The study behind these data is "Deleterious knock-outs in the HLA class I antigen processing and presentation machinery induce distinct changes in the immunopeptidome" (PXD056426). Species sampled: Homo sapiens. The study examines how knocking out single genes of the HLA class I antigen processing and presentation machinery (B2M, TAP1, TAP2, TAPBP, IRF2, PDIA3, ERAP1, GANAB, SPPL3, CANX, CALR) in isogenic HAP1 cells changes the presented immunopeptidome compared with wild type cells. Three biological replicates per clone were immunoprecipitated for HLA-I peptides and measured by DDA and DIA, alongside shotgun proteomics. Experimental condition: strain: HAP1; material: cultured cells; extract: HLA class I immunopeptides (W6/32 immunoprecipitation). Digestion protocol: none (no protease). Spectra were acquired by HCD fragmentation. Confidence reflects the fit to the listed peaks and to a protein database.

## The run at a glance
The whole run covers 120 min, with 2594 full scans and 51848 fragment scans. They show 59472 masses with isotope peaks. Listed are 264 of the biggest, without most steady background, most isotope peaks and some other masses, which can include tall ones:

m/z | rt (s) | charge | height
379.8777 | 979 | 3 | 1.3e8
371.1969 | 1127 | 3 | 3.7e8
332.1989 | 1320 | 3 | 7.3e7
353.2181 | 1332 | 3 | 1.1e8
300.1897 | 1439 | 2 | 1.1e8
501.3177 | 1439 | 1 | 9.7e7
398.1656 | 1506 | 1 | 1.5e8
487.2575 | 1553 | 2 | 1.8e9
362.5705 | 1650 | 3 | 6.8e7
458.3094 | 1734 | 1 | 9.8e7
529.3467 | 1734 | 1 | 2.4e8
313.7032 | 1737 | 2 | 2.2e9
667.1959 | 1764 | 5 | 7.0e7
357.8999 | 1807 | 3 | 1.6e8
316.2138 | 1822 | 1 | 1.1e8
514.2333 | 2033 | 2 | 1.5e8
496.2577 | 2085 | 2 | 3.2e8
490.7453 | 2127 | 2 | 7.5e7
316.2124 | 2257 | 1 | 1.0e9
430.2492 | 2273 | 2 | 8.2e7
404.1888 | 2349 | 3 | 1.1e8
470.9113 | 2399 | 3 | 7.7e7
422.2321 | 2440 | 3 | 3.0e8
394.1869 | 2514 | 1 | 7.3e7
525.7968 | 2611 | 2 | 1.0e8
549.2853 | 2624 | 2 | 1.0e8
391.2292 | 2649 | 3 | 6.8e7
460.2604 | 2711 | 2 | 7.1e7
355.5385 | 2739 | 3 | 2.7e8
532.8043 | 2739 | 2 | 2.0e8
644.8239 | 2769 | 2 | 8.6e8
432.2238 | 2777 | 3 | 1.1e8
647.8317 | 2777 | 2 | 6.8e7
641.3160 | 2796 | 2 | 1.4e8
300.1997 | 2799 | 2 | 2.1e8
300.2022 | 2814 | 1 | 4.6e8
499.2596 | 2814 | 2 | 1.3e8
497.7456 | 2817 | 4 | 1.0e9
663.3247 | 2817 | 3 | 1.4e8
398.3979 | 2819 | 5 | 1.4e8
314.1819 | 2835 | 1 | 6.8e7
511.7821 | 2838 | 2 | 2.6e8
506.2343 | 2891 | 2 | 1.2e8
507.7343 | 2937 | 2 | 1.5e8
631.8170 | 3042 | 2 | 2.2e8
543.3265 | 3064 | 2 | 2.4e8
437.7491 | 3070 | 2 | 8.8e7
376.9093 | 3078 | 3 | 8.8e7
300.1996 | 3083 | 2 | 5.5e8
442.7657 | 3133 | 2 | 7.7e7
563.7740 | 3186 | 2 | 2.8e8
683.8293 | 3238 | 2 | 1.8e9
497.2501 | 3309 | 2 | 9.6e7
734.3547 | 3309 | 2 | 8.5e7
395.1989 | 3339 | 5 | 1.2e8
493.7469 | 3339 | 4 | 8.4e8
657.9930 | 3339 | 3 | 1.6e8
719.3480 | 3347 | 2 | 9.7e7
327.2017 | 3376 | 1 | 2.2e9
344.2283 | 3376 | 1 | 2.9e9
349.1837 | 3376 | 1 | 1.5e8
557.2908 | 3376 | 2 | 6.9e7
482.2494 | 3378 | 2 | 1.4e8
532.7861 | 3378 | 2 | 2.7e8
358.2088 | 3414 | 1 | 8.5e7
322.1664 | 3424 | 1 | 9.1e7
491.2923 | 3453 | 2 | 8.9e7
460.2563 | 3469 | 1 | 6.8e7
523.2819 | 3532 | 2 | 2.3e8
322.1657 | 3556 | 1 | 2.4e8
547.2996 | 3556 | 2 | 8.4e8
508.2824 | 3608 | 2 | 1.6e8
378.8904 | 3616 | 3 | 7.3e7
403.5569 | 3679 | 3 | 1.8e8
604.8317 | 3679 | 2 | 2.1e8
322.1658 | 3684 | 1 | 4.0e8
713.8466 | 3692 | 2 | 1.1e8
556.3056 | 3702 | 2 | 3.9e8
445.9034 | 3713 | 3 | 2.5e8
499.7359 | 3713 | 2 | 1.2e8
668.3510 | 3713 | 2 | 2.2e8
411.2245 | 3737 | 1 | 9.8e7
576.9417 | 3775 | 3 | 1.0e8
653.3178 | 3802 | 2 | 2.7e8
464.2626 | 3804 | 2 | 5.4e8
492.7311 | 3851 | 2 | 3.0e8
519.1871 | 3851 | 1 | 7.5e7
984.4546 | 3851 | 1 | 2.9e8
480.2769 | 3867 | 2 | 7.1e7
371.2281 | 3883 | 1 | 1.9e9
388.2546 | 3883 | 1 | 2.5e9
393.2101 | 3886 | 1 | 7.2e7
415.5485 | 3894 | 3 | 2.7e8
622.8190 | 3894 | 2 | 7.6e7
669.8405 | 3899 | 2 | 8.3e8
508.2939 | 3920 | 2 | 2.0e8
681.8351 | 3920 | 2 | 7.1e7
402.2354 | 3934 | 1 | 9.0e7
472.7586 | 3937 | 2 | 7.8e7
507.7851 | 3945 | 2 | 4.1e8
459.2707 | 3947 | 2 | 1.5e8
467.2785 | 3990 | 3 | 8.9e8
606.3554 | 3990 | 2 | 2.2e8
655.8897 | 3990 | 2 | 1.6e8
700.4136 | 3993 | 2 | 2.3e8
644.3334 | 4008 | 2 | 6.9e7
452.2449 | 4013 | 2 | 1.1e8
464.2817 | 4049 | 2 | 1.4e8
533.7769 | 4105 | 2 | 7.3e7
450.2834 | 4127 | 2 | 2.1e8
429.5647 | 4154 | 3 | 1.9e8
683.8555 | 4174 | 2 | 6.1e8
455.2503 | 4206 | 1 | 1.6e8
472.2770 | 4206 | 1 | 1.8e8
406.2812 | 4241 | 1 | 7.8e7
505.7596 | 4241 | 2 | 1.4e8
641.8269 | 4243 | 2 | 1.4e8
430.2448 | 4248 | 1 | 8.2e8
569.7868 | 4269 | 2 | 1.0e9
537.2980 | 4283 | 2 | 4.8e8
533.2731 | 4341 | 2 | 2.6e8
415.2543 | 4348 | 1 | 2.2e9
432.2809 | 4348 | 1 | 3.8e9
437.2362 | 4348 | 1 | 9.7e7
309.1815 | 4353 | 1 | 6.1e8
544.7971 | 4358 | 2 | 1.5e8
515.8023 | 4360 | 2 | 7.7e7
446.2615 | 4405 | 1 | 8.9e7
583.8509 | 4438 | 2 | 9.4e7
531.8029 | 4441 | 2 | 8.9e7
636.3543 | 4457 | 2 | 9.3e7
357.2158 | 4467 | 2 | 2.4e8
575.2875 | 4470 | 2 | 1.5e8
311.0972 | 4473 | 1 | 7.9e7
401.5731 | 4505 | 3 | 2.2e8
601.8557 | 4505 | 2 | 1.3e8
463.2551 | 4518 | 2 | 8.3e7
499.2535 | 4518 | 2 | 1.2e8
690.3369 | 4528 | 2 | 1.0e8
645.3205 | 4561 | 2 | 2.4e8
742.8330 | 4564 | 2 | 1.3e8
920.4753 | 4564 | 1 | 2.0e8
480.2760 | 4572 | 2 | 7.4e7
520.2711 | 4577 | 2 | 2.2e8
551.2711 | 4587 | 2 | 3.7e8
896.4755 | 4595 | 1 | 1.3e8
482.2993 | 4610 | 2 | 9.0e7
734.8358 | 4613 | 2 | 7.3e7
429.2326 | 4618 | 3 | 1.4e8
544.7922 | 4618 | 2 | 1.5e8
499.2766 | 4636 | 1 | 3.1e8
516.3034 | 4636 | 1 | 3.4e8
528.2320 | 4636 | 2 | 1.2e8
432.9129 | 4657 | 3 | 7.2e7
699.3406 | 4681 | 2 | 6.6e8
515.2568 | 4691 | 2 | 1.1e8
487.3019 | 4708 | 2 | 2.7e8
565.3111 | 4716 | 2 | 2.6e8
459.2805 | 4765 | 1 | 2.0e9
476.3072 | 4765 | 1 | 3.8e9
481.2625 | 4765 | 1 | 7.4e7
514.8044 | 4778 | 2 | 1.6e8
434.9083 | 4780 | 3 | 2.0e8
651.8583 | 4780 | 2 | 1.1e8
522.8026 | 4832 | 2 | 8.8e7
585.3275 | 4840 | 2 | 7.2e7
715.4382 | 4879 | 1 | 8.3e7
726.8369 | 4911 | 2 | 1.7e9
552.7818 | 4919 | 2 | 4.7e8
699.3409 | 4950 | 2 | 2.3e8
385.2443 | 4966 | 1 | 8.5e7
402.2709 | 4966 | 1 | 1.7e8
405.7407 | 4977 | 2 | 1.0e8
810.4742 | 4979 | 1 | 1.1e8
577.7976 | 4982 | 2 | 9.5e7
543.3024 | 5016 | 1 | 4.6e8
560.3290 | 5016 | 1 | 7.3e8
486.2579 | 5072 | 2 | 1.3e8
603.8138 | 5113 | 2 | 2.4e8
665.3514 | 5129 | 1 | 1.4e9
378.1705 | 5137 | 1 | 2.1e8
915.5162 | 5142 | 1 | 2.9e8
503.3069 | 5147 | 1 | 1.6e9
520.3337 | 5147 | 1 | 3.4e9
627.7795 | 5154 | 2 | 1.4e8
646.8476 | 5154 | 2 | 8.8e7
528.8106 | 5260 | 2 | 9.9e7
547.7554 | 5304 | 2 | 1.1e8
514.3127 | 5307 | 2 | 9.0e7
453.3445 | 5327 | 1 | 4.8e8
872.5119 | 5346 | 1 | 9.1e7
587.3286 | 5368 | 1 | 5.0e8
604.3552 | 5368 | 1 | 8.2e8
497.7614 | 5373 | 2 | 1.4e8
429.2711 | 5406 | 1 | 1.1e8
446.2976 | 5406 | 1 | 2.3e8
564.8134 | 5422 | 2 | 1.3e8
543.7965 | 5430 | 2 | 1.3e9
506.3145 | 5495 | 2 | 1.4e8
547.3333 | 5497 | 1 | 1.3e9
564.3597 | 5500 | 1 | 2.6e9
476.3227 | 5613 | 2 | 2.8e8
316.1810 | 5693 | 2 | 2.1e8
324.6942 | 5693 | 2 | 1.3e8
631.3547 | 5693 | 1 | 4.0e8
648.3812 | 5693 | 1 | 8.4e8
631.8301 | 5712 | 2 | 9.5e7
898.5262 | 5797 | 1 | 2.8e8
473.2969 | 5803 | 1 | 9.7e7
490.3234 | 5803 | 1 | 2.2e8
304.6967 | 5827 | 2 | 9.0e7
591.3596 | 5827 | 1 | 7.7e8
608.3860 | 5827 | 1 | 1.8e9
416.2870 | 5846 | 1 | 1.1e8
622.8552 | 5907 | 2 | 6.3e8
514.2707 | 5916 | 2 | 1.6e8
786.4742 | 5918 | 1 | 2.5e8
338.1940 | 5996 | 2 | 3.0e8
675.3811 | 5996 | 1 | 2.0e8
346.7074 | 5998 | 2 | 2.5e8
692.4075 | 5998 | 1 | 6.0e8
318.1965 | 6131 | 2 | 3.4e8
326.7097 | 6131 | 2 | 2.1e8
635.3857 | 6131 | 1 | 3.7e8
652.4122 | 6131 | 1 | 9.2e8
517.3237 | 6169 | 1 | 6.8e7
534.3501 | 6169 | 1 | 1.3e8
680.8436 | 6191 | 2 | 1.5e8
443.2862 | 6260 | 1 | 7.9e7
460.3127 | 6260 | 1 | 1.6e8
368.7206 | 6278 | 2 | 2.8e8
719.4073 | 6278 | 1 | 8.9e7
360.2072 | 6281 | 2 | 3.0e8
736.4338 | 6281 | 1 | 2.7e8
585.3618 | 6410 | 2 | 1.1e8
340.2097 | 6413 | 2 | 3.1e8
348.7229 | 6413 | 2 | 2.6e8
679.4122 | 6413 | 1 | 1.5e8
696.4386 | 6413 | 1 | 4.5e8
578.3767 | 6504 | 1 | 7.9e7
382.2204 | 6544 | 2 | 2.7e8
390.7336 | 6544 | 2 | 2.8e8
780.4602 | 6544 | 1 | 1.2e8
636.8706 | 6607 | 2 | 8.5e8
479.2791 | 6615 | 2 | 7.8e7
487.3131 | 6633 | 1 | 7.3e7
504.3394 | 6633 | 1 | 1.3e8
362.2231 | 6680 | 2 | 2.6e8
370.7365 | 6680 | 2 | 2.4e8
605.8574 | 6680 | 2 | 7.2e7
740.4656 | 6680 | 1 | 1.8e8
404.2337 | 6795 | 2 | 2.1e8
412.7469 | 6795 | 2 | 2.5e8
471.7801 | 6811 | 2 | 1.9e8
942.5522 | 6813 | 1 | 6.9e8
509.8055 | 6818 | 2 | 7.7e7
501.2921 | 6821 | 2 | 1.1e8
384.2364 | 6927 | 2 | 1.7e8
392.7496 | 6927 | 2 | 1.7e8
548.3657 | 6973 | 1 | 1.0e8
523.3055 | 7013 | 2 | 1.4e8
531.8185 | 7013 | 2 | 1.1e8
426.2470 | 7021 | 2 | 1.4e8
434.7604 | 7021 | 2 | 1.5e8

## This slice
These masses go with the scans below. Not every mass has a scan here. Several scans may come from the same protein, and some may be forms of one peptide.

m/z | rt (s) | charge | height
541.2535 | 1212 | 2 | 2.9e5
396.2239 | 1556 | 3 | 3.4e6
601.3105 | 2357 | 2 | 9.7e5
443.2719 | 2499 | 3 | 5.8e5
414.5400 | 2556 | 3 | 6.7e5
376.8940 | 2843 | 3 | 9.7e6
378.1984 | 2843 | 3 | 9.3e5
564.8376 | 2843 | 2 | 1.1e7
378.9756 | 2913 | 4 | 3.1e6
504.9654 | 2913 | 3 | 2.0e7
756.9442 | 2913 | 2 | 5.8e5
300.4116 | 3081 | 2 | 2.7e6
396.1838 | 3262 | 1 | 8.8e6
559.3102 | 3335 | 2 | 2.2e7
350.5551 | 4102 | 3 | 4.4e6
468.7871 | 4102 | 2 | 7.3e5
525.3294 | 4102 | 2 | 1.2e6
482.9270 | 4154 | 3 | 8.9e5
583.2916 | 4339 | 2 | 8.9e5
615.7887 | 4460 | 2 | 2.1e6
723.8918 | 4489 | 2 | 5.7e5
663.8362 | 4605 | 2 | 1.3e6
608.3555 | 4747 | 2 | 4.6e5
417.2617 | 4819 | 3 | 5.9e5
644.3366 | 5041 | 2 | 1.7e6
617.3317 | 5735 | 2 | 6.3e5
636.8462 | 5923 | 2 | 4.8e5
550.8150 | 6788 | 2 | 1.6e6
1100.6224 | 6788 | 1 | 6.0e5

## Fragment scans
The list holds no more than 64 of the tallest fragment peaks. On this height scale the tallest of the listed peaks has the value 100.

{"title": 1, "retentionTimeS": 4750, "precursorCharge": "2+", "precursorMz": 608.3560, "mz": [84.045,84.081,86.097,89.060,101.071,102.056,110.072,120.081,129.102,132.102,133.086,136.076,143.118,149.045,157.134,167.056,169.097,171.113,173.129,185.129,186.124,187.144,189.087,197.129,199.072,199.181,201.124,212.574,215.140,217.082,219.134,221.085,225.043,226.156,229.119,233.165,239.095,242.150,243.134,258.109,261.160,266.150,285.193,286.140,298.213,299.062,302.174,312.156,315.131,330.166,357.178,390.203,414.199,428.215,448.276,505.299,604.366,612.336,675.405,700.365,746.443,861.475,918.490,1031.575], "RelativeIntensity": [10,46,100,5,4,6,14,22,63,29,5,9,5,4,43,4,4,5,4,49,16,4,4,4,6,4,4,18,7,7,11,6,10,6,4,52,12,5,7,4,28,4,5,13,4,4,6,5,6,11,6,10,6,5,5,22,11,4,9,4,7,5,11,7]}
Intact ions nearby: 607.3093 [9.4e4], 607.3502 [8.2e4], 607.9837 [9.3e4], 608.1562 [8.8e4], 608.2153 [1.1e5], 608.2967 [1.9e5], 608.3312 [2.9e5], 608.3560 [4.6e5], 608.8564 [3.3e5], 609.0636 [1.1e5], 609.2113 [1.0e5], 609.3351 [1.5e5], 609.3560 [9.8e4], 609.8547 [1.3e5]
Top hit: ALLGDAAVGKTSL, very high, 99%
Fragment assignments: Imm-L/I (86.097) | b2+ (185.129) | Imm-K-NH3 (84.081) | a2+ (157.134) | y1+ (132.102) | y5+ (505.299) | internal LGD (286.140) | y2+ (219.134) | y6+ (604.366) | y10+ (918.490) | y7+ (675.405) | y8+ (746.443) | y11+ (1031.575) | internal GDAA (315.131) | internal LGDA (357.178) | y3-H2O+ (302.174) | y9+ (861.475) | y4+ (448.276) | internal AAV (242.150) | internal VGK (285.193) | y2-H2O+ (201.124) | b3+ (298.213) | internal DAA (258.109) | b7+ (612.336)

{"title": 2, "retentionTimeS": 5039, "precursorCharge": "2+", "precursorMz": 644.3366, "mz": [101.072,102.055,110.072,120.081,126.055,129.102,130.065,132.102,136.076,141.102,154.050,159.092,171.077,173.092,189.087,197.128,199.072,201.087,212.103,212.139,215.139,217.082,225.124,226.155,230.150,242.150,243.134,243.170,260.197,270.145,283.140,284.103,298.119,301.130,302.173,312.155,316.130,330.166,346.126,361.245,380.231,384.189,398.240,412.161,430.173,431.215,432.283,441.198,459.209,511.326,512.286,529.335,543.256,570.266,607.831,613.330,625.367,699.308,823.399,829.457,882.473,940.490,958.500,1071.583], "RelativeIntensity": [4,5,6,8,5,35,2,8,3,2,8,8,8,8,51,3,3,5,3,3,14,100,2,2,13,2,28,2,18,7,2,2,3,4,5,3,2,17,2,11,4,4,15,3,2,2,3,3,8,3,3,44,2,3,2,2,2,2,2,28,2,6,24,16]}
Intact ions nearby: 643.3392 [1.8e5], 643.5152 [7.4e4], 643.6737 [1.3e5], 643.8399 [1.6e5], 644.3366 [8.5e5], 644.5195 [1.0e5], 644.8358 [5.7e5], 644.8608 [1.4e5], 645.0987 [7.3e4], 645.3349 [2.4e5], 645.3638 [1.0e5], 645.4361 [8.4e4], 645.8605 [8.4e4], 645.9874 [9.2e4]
Top hit: SEIEWNPATKL, very high, 99%
Fragment assignments: b2+ (217.082) | a2+ (189.087) | y5+ (529.335) | internal EI (243.134) | y7+ (829.457) | y8+ (958.500) | y2+ (260.197) | b3+ (330.166) | y9+ (1071.583) | internal PATK (398.240) | internal EI-CO (215.139) | internal TK (230.150) | y3+ (361.245) | Imm-W (159.092) | b4+ (459.209) | internal AT (173.092) | y1+ (132.102) | internal PAT (270.145) | y8-H2O+ (940.490) | a3+ (302.173) | Imm-E (102.055) | internal NPAT (384.189) | internal WN (301.130) | internal NP (212.103) | internal EWN-H2O (412.161) | internal TK-H2O (212.139) | b3-H2O+ (312.155) | y5-H2O+ (511.326) | b2-H2O+ (199.072) | b4-H2O+ (441.198) | y4+ (432.283) | internal EW-H2O (298.119) | internal EWN (430.173) | internal NPA (283.140) | y2-NH3+ (243.170) | internal IEWN (543.256) | a4+ (431.215) | internal EI-H2O (225.124) | y6-H2O+ (625.367) | internal EW (316.130)

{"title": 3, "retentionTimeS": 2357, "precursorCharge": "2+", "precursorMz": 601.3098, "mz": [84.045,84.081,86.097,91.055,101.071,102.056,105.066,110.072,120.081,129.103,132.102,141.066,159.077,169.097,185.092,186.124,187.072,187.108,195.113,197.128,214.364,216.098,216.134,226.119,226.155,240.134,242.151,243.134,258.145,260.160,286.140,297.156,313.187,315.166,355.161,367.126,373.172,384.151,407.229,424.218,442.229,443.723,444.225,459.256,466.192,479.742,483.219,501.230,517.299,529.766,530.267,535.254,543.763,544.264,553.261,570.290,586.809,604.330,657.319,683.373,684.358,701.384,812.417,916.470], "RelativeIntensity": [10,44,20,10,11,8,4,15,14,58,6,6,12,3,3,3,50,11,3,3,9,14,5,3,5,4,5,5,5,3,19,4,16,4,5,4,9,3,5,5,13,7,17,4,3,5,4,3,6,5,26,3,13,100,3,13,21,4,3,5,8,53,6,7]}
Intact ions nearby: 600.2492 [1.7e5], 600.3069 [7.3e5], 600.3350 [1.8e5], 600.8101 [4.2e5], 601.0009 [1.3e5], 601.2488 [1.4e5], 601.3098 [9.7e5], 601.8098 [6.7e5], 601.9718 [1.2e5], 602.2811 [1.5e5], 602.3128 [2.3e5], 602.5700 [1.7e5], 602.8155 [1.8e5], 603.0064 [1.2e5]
Top hit: GEVSQPSKEQL, very high, 99%
Fragment assignments: y6+ (701.384) | b2+ (187.072) | Imm-K-NH3 (84.081) | Imm-L/I (86.097) | b3+ (286.140) | internal PSK (313.187) | internal PSKEQ (570.290) | internal PSKE (442.229) | a2+ (159.077) | Imm-Q (101.071) | Imm-E-H2O (84.045) | b4+ (373.172) | y6-NH3+ (684.358) | Imm-E (102.056) | y8+ (916.470) | y4+ (517.299) | y7-NH3+ (812.417) | y1+ (132.102) | a3+ (258.145) | y6-H2O+ (683.373) | y2-H2O+ (242.151) | y2-NH3+ (243.134) | b4-H2O+ (355.161) | b5-H2O+ (483.219) | internal VSQ-H2O (297.156) | internal VSQ (315.166) | y5+ (604.330) | y2+ (260.160) | b5+ (501.230)

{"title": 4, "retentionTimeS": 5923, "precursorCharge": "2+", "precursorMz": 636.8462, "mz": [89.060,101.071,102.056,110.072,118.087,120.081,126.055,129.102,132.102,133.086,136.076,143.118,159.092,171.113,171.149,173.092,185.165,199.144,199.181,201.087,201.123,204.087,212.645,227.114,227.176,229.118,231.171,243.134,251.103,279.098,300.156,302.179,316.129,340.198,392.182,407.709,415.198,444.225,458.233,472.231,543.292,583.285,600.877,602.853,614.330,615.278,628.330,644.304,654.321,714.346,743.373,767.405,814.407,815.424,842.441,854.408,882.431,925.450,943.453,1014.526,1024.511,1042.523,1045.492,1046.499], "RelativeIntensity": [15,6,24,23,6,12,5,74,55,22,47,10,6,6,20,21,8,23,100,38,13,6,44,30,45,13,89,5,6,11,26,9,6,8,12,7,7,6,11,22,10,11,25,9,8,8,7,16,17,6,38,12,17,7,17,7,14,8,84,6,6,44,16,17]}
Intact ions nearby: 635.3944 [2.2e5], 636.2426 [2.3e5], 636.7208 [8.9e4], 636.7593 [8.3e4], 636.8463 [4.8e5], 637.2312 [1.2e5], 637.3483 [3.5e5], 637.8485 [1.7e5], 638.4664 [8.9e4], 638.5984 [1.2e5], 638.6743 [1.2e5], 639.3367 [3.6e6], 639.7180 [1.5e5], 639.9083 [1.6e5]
Top hit: AEKWEVAEVVL, very high, 98%
Fragment assignments: y2+ (231.171) | b8+ (943.453) | y1+ (132.102) | b9+ (1042.523) | b2+ (201.087) | b6+ (743.373) | internal EVA (300.156) | Imm-E (102.056) | b8++ (472.231) | a2+ (173.092) | b7+ (814.407) | b5+ (644.304) | internal KWEV (543.292) | b8-H2O+ (925.450) | precursor-NH3++ (628.330) | internal WEV (415.198) | b7++ (407.709) | b9-H2O+ (1024.511) | internal EKW (444.225) | a9+ (1014.526) | Imm-W (159.092)

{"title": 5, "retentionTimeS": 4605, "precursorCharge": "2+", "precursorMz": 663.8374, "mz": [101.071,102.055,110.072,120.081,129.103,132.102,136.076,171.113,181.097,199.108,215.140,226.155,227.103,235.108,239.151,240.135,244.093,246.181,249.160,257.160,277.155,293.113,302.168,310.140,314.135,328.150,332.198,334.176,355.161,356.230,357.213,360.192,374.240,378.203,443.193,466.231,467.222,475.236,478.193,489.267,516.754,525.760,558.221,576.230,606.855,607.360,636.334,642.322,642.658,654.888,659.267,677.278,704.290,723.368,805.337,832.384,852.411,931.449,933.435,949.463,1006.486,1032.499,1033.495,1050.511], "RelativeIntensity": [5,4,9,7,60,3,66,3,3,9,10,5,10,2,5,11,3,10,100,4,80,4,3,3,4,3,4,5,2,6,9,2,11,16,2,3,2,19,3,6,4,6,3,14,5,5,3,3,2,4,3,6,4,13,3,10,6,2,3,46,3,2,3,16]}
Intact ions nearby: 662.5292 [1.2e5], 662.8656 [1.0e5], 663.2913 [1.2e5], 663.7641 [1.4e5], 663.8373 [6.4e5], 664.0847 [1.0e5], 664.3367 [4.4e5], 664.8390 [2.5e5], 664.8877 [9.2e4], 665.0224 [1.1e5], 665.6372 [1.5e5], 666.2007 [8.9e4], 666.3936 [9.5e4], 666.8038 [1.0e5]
Top hit: YLTPESFDQKV, very high, 99%
Fragment assignments: a2+ (249.160) | b2+ (277.155) | Imm-Y (136.076) | y8+ (949.463) | y8++ (475.236) | b3+ (378.203) | y9+ (1050.511) | internal PESFD (576.230) | y6+ (723.368) | y3+ (374.240) | internal PE (227.103) | internal LT (215.140) | y2+ (246.181) | internal TP (199.108) | y3-NH3+ (357.213) | Imm-F (120.081) | y3-H2O+ (356.230) | y4+ (489.267) | y7+ (852.411) | y9++ (525.760) | Imm-Q (101.071) | internal PESFDQ (704.290) | y9-H2O++ (516.754) | internal PES (314.135) | Imm-E (102.055) | internal QK (257.160) | internal TP-H2O (181.097) | y5+ (636.334) | internal TPE-H2O (310.140) | internal DQ (244.093) | internal SFDQ (478.193) | internal TPE (328.150) | internal TP-CO (171.113) | y9-H2O+ isotope (1033.495) | y8-H2O++ (466.231) | y9-H2O+ (1032.499) | b3-H2O+ (360.192) | internal SF (235.108) | y8-H2O+ (931.449)

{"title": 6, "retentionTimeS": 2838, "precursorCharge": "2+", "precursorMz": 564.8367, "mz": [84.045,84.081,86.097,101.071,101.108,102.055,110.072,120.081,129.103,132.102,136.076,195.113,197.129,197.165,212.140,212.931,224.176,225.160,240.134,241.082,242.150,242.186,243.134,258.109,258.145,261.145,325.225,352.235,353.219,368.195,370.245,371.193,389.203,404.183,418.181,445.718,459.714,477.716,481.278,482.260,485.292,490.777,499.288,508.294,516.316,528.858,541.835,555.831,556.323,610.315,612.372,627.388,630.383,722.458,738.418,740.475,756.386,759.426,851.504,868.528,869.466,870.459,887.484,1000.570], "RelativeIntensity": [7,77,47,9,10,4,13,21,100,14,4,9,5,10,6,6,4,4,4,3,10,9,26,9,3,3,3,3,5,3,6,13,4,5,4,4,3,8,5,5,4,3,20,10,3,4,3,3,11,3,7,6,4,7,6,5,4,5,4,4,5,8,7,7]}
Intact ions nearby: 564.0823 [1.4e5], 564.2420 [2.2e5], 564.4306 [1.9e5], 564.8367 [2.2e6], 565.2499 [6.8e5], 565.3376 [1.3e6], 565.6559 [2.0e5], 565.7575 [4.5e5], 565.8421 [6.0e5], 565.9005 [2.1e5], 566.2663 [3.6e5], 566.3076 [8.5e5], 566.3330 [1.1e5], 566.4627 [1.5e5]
Top hit: KLQEKIQEL, very high, 99%
Fragment assignments: Imm-K-NH3 (84.081) | Imm-L/I (86.097) | y2-H2O+ (243.134) | b4+ (499.288) | y1+ (132.102) | y3-H2O+ (371.193) | precursor-NH3++ (556.323) | a1+ (101.108) | internal LQ (242.150) | internal QE (258.109) | b2+ (242.186) | Imm-Q (101.071) | y7-NH3+ (870.459) | b6-H2O+ (722.458) | y7+ (887.484) | y8+ (1000.570) | Imm-E-H2O (84.045) | y5-H2O+ (612.372) | b5+ (627.388) | b3+ (370.245) | b6+ (740.475) | b4-H2O+ (481.278) | b3-NH3+ (353.219) | y6+ (759.426) | b4-NH3+ (482.260) | b7+ (868.528) | Imm-E (102.055) | b2-H2O+ (224.176) | b2-NH3+ (225.160) | internal EK-H2O (240.134) | y5+ (630.383) | b7-NH3+ (851.504) | y3+ (389.203) | b3-H2O+ (352.235) | internal EK (258.145) | y2+ (261.145) | precursor-H2O++ (555.831) | b8-NH3++ (490.777)

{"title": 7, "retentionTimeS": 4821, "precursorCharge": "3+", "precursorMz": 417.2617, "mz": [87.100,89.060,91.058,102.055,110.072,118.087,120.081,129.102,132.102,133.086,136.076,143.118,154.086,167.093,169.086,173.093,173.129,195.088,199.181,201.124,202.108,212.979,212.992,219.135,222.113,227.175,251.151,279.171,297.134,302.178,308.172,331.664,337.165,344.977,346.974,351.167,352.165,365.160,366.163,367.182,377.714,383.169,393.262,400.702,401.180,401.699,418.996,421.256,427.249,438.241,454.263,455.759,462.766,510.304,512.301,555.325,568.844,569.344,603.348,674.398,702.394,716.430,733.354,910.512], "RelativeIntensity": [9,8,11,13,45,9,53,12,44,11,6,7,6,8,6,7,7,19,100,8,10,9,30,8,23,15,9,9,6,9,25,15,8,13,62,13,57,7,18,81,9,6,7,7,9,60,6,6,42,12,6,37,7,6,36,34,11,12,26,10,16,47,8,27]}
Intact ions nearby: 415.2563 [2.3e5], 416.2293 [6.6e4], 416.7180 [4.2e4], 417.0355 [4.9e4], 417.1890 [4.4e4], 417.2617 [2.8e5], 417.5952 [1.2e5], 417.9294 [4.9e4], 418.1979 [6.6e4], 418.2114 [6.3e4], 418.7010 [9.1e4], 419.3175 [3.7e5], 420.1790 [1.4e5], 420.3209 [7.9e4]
Top hit: LLIGHLERVTV, very high, 99%
Fragment assignments: a2+ (199.181) | y6+ (716.430) | Imm-H (110.072) | y7++ (427.249) | y8++ (455.759) | y9++ (512.301) | y8+ (910.512) | y5+ (603.348) | internal IGH (308.172) | b2+ (227.175) | Imm-E (102.055) | y10++ isotope (569.344) | y10++ (568.844) | y5++ (302.178) | y1+ (118.087) | y2+ (219.135) | y2-H2O+ (201.124) | internal LIGH (421.256)

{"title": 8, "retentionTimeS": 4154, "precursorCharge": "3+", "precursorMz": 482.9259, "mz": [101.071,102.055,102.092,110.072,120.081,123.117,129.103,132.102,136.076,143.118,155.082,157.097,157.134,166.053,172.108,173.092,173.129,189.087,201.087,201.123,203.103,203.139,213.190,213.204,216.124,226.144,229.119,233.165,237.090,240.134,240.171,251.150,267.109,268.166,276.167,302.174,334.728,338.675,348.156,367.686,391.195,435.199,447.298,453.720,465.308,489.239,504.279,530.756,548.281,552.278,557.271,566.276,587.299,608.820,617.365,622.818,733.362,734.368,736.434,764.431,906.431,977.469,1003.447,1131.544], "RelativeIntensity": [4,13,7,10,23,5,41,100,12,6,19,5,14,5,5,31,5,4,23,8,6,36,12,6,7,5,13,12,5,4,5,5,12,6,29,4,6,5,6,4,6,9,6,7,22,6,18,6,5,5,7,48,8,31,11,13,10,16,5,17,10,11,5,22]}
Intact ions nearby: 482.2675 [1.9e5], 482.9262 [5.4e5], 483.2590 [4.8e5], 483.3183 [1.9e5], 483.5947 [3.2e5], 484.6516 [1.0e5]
Top hit: KEVDRYDAPGIAL, high, 90%
Fragment assignments: y1+ (132.102) | b10++ (566.276) | y2+ (203.139) | b10+ (1131.544) | b11++ (622.818) | Imm-E (102.055) | Imm-Y (136.076) | b8+ (977.469) | b7+ (906.431) | internal DRY (435.199) | b10-H2O++ (557.271) | b7++ (453.720) | b8++ (489.239) | internal PGI (268.166) | b2-H2O+ (240.134)

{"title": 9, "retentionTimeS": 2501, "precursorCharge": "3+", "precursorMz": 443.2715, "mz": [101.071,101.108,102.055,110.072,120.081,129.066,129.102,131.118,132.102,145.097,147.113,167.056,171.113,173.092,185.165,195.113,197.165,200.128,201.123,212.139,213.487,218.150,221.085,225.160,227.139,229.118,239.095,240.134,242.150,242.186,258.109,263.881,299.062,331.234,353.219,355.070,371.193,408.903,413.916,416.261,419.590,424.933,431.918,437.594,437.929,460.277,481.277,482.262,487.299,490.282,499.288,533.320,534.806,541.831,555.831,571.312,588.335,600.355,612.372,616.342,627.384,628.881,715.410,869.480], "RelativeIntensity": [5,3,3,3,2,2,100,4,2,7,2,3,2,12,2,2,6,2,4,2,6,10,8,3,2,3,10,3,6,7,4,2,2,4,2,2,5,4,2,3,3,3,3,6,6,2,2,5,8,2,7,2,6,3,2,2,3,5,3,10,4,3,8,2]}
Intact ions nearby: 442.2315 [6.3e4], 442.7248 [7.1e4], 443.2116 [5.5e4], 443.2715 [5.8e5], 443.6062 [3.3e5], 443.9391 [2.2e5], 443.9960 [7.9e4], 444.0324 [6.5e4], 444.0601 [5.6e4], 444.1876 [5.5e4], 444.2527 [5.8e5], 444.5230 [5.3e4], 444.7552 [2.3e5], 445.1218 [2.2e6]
Relative to scan 6, the neutral mass is about 199.13 Da heavier. Recurring here: that scan's b2+, b4+ and b5+. Moved by the same mass: scan 6's y1+ to 331.234 (y3+ here), y2+ to 460.277 (y4+ here), y3+ to 588.335 (y5+ here).
Top hit: KLQEKIQELKA, very high, 99%
Fragment assignments: y2+ (218.150) | b4+ (499.288) | b2+ (242.186) | precursor-NH3+++ isotope (437.929) | precursor-NH3+++ (437.594) | y9-H2O++ (534.806) | Imm-Q (101.071) | internal LQE (371.193) | y10++ (600.355) | b4-NH3+ (482.262) | y2-NH3+ (201.123) | b5+ (627.384) | y3+ (331.234) | y5+ (588.335) | Imm-E (102.055) | b2-NH3+ (225.160) | a1+ (101.108) | y5-NH3+ (571.312) | b3-NH3+ (353.219) | b4-H2O+ (481.277) | y4+ (460.277) | b9++ (555.831) | b8-H2O++ (490.282)

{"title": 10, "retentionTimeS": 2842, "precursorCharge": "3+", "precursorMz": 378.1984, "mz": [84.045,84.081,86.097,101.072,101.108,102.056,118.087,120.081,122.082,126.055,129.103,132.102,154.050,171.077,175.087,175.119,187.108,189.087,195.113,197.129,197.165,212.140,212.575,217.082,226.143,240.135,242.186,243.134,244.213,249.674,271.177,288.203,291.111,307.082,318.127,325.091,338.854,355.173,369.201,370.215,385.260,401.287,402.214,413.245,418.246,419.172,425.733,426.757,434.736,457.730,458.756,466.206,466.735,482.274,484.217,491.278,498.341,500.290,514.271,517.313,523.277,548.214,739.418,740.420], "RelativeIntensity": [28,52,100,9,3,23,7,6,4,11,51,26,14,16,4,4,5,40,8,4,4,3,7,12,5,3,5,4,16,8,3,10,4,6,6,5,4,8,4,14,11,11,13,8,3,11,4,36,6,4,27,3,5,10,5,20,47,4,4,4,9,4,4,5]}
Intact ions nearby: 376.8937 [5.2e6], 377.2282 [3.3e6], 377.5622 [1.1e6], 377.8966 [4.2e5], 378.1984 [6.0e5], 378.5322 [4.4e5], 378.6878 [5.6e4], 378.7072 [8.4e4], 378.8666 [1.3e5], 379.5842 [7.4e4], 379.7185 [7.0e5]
Top hit: no reliable match

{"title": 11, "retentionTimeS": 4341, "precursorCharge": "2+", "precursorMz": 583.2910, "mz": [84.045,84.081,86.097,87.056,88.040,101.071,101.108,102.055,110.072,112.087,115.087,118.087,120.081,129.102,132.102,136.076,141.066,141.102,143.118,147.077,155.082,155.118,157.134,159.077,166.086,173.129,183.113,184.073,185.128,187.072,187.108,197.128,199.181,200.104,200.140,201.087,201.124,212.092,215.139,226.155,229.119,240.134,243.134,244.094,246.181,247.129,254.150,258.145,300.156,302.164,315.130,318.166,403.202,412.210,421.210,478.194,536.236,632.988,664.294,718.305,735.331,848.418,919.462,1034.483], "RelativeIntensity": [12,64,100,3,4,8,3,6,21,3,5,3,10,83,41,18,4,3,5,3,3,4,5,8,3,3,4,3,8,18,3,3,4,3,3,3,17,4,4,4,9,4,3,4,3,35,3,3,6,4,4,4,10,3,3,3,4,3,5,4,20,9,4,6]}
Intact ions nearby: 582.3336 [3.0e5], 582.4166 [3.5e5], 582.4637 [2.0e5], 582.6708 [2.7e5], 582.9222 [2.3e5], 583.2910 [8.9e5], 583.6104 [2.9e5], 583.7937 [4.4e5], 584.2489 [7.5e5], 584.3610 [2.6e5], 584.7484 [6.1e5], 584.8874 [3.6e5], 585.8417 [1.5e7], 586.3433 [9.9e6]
Top hit: KEYDQALADL, very high, 99%
Fragment assignments: Imm-L/I (86.097) | Imm-K-NH3 (84.081) | y1+ (132.102) | y2+ (247.129) | b6+ (735.331) | internal AD (187.072) | Imm-Y (136.076) | Imm-E-H2O (84.045) | b3-H2O+ (403.202) | y2-H2O+ (229.119) | b7+ (848.418) | internal AL (185.128) | Imm-Q (101.071) | internal AD-CO (159.077) | Imm-E (102.055) | b9+ (1034.483) | y3-H2O+ (300.156) | internal AL-CO (157.134) | b5+ (664.294) | b8+ (919.462) | b6-NH3+ (718.305) | b4+ (536.236) | b2-H2O+ (240.134) | Imm-D (88.040) | y3+ (318.166) | internal DQ (244.094) | internal DQA (315.130) | b2+ (258.145) | b3+ (421.210) | internal QA (200.104) | internal YDQA (478.194) | a1+ (101.108)

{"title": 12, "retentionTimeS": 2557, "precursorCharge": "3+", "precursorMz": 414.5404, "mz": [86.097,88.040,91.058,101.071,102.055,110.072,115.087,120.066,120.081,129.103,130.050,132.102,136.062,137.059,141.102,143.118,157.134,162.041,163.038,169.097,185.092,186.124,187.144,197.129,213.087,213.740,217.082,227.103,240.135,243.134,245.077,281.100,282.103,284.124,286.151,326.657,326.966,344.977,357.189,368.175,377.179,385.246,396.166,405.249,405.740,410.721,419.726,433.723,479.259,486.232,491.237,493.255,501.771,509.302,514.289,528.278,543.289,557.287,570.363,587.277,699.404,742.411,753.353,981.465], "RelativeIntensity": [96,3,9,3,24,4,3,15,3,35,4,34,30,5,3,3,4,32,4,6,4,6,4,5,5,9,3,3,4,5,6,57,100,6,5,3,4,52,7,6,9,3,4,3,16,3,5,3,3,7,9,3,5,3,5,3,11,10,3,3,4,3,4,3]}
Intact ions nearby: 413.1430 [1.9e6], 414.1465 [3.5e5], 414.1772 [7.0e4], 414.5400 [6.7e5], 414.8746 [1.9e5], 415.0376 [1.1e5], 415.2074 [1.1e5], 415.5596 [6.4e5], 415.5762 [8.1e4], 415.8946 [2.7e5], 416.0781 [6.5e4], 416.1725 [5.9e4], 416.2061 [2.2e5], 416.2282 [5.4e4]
Top hit: KEHQETIDEL, very high, 99%
Fragment assignments: Imm-L/I (86.097) | y1+ (132.102) | Imm-E (102.055) | b8++ (491.237) | b6++ (377.179) | b6-H2O++ (368.175) | y2-H2O+ (243.134) | Imm-H (110.072) | b2-H2O+ (240.135) | b6+ (753.353) | b5++ (326.657) | b7++ (433.723) | Imm-D (88.040) | b8+ (981.465) | Imm-Q (101.071)

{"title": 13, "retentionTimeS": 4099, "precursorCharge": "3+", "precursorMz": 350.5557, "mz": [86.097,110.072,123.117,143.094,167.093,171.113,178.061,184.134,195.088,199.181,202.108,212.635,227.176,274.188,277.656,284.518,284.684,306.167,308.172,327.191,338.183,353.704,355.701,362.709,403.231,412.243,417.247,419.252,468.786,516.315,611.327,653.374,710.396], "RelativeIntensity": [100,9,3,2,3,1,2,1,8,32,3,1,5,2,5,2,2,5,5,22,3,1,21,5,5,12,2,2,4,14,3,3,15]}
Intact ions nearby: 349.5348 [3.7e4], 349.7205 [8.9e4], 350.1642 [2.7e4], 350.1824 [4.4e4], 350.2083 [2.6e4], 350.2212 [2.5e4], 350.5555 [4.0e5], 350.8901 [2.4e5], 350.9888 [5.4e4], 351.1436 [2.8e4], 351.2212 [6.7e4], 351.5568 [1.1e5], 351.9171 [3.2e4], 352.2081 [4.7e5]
Against scan 7, the neutral mass is about 200.12 Da lighter. Recurring here: scan 7's b2+. Moved by the same mass, divided by the ion's charge: scan 7's y5+ to 403.231 (y3+ here), y6+ to 516.315 (y4+ here), y7++ to 327.191 (y5++ here), y8+ to 710.396 (y6+ here), y8++ to 355.701 (y6++ here).
Top hit: LLIGHLERV, very high, 99%
Fragment assignments: Imm-L/I (86.097) | a2+ (199.181) | y5++ (327.191) | y6++ (355.701) | y6+ (710.396) | y4+ (516.315) | y7++ (412.243) | Imm-H (110.072) | internal GH (195.088) | y3+ (403.231) | b2+ (227.176) | internal IGH (308.172) | y8++ (468.786) | internal GH-CO (167.093) | y5+ (653.374) | y2+ (274.188) | internal IG (171.113)

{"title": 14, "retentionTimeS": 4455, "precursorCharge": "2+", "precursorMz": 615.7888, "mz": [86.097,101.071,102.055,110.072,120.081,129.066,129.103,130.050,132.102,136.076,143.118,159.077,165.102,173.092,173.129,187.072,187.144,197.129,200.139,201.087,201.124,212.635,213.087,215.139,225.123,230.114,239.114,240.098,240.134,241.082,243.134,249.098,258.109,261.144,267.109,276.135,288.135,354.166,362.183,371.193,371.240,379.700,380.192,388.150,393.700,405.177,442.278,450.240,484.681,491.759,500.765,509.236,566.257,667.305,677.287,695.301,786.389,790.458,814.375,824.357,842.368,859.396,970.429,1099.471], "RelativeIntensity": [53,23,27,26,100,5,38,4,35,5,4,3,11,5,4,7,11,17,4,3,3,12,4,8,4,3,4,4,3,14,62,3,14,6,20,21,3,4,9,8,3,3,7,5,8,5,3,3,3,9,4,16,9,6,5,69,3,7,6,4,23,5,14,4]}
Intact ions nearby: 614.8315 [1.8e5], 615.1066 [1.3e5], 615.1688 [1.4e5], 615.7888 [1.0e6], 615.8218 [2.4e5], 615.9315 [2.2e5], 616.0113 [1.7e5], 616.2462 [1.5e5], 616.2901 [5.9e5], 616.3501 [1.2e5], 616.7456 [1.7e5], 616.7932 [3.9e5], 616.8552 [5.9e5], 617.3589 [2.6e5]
Top hit: HELEGEFQEL, very high, 99%
Fragment assignments: Imm-F (120.081) | b6+ (695.301) | y2-H2O+ (243.134) | Imm-L/I (86.097) | y1+ (132.102) | Imm-E (102.055) | Imm-H (110.072) | Imm-Q (101.071) | b7+ (842.368) | internal FQ (276.135) | b2+ (267.109) | b4+ (509.236) | b8+ (970.429) | internal QE (258.109) | b5+ (566.257) | b3-H2O+ (362.183) | y3-H2O+ (371.193) | b3+ (380.192) | internal EG (187.072) | y2+ (261.144) | a6+ (667.305) | a7+ (814.375) | b6-H2O+ (677.287) | internal EFQ (405.177) | a2+ (239.114) | b9+ (1099.471) | b7-H2O+ (824.357) | internal QE-H2O (240.098) | b2-H2O+ (249.098) | internal EG-CO (159.077) | internal QE-CO (230.114)

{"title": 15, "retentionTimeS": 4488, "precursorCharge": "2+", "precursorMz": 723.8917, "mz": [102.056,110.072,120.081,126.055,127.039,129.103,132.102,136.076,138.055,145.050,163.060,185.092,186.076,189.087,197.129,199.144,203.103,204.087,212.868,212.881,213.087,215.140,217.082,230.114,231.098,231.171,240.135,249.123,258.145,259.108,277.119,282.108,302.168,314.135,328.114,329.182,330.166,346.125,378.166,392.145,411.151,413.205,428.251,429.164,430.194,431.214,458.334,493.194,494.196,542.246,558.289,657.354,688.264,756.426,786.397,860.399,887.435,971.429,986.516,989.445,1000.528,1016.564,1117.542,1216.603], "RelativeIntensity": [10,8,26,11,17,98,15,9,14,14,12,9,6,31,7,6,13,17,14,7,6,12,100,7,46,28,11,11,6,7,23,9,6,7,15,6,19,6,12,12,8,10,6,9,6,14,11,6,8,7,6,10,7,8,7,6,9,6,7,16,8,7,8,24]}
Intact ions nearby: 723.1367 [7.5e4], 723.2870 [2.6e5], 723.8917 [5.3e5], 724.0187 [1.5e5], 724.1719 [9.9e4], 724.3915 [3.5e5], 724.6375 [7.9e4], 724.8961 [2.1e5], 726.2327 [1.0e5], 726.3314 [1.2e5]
Top hit: SELTETQAEKVVL, very high, 99%
Fragment assignments: b2+ (217.082) | a2+ (189.087) | y2+ (231.171) | b11+ (1216.603) | b3+ (330.166) | b9+ (989.445) | y1+ (132.102) | b4+ (431.214) | y4+ (458.334) | Imm-E (102.056) | b4-H2O+ (413.205) | b10+ (1117.542) | b5-H2O+ (542.246) | y9+ (1016.564) | b9-H2O+ (971.429) | internal AEKV (428.251) | a3+ (302.168) | internal AEK (329.182) | internal ETQA (430.194) | b8+ (860.399)

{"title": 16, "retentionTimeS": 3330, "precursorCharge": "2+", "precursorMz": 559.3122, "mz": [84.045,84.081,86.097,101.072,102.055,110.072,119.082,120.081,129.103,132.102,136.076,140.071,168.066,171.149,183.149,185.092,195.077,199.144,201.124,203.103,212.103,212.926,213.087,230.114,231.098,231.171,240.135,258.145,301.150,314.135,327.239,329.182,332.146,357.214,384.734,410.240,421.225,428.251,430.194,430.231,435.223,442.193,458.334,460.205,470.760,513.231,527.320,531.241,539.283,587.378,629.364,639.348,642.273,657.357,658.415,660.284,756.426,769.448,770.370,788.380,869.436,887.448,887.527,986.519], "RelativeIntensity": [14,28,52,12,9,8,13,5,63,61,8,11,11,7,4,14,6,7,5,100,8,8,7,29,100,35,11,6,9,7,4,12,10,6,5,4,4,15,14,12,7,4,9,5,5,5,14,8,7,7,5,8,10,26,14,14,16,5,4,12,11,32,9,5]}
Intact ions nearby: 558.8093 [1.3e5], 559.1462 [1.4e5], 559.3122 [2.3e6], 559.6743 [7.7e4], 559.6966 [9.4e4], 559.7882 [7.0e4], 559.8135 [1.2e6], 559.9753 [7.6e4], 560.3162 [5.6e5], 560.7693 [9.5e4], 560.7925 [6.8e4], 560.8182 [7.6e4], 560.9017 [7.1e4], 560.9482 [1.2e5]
Compared with scan 15, this peptide measures about 329.16 Da lighter. The peaks in common include that scan's y1+, y2+ and y4+. Shifted by that mass: that scan's b8+ to 531.241 (b5+ here), b9+ to 660.284 (b6+ here), b10+ to 788.380 (b7+ here), b11+ to 887.448 (b8+ here).
Top hit: TETQAEKVVL, very high, 99%
Fragment assignments: b2+ (231.098) | a2+ (203.103) | y1+ (132.102) | Imm-L/I (86.097) | y2+ (231.171) | b8+ (887.448) | internal TQ (230.114) | Imm-K-NH3 (84.081) | internal AEKV (428.251) | internal ETQA (430.194) | y6+ (658.415) | b6+ (660.284) | Imm-E-H2O (84.045) | Imm-Q (101.072) | internal AEK (329.182) | b7+ (788.380) | b8-H2O+ (869.436) | internal EK-H2O (240.135) | b3+ (332.146) | b6-H2O+ (642.273) | y8+ (887.527) | y4+ (458.334) | Imm-E (102.055) | internal TQA (301.150) | b5+ (531.241) | internal TQ-H2O (212.103) | b2-H2O+ (213.087) | b8-H2O++ (435.223) | internal VV (199.144) | b3-H2O+ (314.135) | internal VV-CO (171.149) | y5+ (587.378) | internal EKV (357.214) | internal EK (258.145) | b9+ (986.519) | b5-H2O+ (513.231) | y7-H2O++ (384.734) | b4+ (460.205) | y7-NH3+ (769.448) | internal KVV (327.239) | b4-H2O+ (442.193) | b7-H2O+ (770.370)

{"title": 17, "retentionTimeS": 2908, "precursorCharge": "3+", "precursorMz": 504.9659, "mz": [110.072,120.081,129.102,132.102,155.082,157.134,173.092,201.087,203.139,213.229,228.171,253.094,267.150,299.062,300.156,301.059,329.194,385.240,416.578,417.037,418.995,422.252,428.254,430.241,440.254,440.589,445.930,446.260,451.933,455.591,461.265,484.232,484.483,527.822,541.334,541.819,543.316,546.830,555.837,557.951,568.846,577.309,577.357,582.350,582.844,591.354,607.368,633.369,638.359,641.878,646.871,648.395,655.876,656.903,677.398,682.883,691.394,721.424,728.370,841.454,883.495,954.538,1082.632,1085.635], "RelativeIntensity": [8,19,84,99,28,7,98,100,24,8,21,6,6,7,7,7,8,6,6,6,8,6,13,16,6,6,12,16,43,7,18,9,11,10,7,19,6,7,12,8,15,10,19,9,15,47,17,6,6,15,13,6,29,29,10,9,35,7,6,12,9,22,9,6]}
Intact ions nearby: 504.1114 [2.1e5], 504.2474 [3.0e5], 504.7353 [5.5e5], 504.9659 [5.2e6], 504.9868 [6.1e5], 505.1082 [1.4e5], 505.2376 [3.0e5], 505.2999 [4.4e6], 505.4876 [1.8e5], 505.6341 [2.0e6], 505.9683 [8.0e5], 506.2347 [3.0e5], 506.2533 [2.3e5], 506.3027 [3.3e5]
Top hit: AEVKLLRKENEAL, very high, 99%
Fragment assignments: b2+ (201.087) | y1+ (132.102) | a2+ (173.092) | b10++ (591.354) | b12++ (691.394) | y11++ (656.903) | b11++ (655.876) | y2+ (203.139) | y8-H2O+ (954.538) | internal VK (228.171) | y10++ (607.368) | b10-NH3++ (582.844) | b4+ (428.254) | b11-H2O++ (646.871) | y7-H2O+ (841.454) | b12-NH3++ (682.883) | b10-H2O++ (582.350) | y12++ (721.424) | b3+ (300.156) | b5+ (541.334) | y11-NH3++ (648.395) | y9+ (1085.635) | y9++ (543.316)

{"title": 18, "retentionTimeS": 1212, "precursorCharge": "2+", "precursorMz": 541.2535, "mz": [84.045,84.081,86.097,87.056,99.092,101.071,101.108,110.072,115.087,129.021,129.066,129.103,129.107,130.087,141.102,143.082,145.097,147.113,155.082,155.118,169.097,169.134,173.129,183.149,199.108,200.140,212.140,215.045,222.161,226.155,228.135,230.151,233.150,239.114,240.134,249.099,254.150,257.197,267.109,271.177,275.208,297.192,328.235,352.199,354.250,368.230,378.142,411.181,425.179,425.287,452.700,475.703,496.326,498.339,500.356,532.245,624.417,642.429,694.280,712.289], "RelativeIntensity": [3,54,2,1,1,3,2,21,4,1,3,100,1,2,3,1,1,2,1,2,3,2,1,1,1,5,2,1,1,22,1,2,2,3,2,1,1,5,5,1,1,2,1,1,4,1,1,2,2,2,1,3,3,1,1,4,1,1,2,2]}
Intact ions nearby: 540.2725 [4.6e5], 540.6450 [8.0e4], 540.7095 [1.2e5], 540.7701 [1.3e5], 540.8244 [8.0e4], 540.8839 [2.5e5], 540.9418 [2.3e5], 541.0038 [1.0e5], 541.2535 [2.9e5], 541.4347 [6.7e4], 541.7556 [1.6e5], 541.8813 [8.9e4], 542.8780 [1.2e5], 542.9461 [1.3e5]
Top hit: HEETGASHTL, low, 60%
Fragment assignments: Imm-H (110.072) | b2+ (267.109) | precursor-H2O++ (532.245) | b9++ (475.703) | a2+ (239.114) | Imm-E-H2O (84.045) | b7+ (712.289) | b8++ (425.179) | y2+ (233.150) | Imm-L/I (86.097) | b7-H2O+ (694.280) | y3-H2O+ (352.199) | b3-H2O+ (378.142) | b2-H2O+ (249.099)

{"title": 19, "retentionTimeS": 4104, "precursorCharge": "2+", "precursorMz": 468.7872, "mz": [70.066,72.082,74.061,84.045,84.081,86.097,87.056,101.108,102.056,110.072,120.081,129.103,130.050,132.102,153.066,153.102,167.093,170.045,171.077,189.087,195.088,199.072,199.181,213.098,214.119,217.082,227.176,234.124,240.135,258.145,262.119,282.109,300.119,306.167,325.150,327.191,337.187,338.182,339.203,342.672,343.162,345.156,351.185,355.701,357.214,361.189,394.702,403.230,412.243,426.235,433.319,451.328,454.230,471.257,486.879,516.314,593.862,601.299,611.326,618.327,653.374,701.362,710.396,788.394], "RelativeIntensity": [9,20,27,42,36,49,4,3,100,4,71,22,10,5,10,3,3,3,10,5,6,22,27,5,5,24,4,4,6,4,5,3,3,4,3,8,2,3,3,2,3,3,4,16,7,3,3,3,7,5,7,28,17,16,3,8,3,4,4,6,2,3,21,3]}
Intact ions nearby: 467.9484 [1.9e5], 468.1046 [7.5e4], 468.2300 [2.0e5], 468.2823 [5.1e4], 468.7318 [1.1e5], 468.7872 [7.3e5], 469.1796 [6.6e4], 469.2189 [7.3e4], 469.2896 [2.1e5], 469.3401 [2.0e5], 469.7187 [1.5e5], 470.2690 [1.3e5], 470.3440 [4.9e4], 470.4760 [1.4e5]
Against scan 13, this peptide measures about 113.09 Da lighter. Recurring here: scan 13's b2+, y3+, y4+, y5+, y5++, y6+, y6++ and y7++.
Top hit: LIGHLERV, high, 85%
Fragment assignments: Imm-E (102.056) | Imm-L/I (86.097) | Imm-E-H2O (84.045) | a2+ (199.181) | y6+ (710.396) | Imm-V (72.082) | y6++ (355.701) | y5++ (327.191) | y4+ (516.314) | y7++ (412.243) | Imm-H (110.072) | b2+ (227.176) | y3+ (403.230) | y5+ (653.374)

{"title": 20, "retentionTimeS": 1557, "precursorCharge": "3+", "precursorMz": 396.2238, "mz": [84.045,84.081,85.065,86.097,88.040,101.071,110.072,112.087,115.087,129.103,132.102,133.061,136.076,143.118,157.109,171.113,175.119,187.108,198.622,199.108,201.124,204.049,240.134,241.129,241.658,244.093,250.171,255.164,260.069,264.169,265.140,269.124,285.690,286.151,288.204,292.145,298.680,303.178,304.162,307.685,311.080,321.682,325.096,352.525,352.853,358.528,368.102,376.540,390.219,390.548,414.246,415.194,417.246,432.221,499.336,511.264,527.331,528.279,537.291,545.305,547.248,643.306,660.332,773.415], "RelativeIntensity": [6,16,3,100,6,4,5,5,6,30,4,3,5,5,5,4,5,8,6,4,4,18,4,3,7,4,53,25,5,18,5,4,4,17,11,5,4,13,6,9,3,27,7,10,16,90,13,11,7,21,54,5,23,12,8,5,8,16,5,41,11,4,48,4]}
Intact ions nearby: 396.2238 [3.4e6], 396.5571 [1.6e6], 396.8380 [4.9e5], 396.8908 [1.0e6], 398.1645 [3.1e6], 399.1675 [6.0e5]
Top hit: REKIDQERL, very high, 99%
Fragment assignments: Imm-L/I (86.097) | b3+ (414.246) | y5+ (660.332) | y4+ (545.305) | b5++ (321.682) | b4-H2O++ (255.164) | y3+ (417.246) | precursor-NH3+++ (390.548) | b4++ (264.169) | b2+ (286.151) | Imm-K-NH3 (84.081) | b8++ (528.279) | y2+ (288.204) | b4+ (527.331) | a4+ (499.336) | precursor-H2O+++ (390.219) | b3-H2O++ (198.622) | Imm-E-H2O (84.045) | Imm-D (88.040) | Imm-R-NH3 (112.087) | y1+ (132.102) | y5-NH3+ (643.306) | b2-NH3+ (269.124) | internal DQ (244.093) | Imm-Q (101.071) | y6+ (773.415)

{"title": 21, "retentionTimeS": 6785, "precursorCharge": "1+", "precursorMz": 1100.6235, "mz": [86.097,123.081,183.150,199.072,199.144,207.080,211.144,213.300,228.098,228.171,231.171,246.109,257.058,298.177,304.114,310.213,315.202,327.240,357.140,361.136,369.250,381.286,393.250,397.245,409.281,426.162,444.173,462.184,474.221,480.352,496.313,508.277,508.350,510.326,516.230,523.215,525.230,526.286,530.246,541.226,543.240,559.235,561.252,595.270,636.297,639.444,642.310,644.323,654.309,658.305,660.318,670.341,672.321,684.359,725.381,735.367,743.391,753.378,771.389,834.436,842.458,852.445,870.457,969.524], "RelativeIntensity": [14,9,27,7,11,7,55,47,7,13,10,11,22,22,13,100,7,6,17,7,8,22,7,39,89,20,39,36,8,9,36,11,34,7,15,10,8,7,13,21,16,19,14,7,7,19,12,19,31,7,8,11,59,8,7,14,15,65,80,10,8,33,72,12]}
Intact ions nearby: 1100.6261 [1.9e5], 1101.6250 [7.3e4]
Top hit: TGSESPIVVVL, very high, 98%
Fragment assignments: internal PIV (310.213) | internal PIVV (409.281) | b8+ (771.389) | b9+ (870.457) | b8-H2O+ (753.378) | b7+ (672.321) | internal SPIV (397.245) | b5-H2O+ (444.173) | b5+ (462.184) | internal PIVVV (508.350) | b9-H2O+ (852.445) | b7-H2O+ (654.309) | internal SPI (298.177) | b6-H2O+ (541.226) | a7+ (644.323) | b6+ (559.235) | y6+ (639.444) | a8+ (743.391) | Imm-L/I (86.097) | internal SES (304.114) | b10+ (969.524) | b3+ (246.109) | y2+ (231.171) | a9+ (842.458) | internal GSES (361.136)

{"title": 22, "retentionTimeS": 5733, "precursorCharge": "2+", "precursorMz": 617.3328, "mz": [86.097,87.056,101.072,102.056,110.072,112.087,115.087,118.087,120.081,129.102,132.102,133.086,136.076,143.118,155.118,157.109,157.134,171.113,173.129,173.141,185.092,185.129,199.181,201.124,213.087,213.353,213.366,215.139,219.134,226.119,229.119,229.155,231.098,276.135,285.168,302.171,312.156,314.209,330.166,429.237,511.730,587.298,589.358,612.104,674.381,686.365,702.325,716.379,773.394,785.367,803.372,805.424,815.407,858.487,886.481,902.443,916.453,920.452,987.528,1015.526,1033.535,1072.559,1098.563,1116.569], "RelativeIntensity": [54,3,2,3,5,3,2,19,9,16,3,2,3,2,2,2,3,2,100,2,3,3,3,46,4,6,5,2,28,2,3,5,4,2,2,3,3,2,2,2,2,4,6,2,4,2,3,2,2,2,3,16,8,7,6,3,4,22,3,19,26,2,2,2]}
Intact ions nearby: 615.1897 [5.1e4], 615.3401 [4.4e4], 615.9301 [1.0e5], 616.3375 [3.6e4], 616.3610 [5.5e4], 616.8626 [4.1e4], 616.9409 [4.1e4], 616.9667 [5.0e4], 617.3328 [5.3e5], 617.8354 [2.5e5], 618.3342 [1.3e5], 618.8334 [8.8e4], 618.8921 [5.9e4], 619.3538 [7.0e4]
Top hit: SLIDMRGIETV, very high, 99%
Fragment assignments: a2+ (173.129) | Imm-L/I (86.097) | b2+ (201.124) | y2+ (219.134) | y9+ (1033.535) | y8+ (920.452) | y1+ (118.087) | b9+ (1015.526) | y7+ (805.424) | a8+ (858.487) | b8+ (886.481) | internal ET (231.098) | internal ET-H2O (213.087) | y6+ (674.381) | y8-H2O+ (902.443) | internal ID (229.119) | Imm-R-NH3 (112.087) | a9+ (987.528) | Imm-E (102.056) | b7+ (773.394) | b6+ (716.379) | y3-H2O+ (330.166) | b10+ (1116.569) | internal GI-CO (143.118) | b3+ (314.209) | internal GI (171.113) | b4+ (429.237) | b10-H2O+ (1098.563)

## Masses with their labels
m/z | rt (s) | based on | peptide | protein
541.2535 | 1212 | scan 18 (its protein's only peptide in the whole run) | HEETGASHTL (uncertain) | FOXP2, if the peptide is right (rests on one peptide)
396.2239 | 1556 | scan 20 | REKIDQERL | CCDC9
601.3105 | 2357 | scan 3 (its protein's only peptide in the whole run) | GEVSQPSKEQL | PYM1 (rests on one peptide)
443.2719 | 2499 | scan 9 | KLQEKIQELKA | CENPE
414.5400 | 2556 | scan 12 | KEHQETIDEL | CENPE
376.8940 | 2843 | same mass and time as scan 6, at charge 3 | KLQEKIQEL | CENPE
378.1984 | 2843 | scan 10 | unknown | -
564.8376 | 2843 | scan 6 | KLQEKIQEL | CENPE
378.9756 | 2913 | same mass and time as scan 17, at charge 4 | AEVKLLRKENEAL | GOPC
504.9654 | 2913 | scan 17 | AEVKLLRKENEAL | GOPC
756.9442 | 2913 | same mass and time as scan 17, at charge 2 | AEVKLLRKENEAL | GOPC
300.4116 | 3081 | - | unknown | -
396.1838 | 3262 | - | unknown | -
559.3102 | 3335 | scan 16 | TETQAEKVVL | GOPC
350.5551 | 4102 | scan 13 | LLIGHLERV | NUP205
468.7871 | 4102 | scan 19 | LIGHLERV | NUP205
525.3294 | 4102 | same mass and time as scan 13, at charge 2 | LLIGHLERV | NUP205
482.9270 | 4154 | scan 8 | KEVDRYDAPGIAL | PACC1
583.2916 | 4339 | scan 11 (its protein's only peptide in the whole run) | KEYDQALADL | PPID (rests on one peptide)
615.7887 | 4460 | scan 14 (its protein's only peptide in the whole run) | HELEGEFQEL | TMEM120B (rests on one peptide)
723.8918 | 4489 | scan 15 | SELTETQAEKVVL | GOPC
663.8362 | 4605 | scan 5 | YLTPESFDQKV | PARVB
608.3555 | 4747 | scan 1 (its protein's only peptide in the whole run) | ALLGDAAVGKTSL | RAB42 (rests on one peptide)
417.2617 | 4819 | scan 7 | LLIGHLERVTV | NUP205
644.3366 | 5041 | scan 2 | SEIEWNPATKL | CENPE
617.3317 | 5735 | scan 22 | SLIDMRGIETV | SMC6
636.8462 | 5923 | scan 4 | AEKWEVAEVVL | NUP205
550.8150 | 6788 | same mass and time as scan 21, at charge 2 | TGSESPIVVVL | SEC11A (or a close relative)
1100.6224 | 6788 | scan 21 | TGSESPIVVVL | SEC11A (or a close relative)

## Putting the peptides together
- Scans 2, 6, 9 and 12: 4 peptides of Centromere-associated protein E (CENPE, Q02224). These scans cover residues 480-490, 1245-1254 and 1817-1827 of its 2701 residues.
- Scans 4, 7, 13 and 19: 4 peptides of Nuclear pore complex protein Nup205 (NUP205, Q92621). These scans cover residues 248-258 and 756-766 of its 2012 residues.
- Scans 15, 16 and 17: 3 peptides of Golgi-associated PDZ and coiled-coil motif-containing protein (GOPC, Q9HD26). These scans cover residues 103-115 and 177-189 of its 462 residues.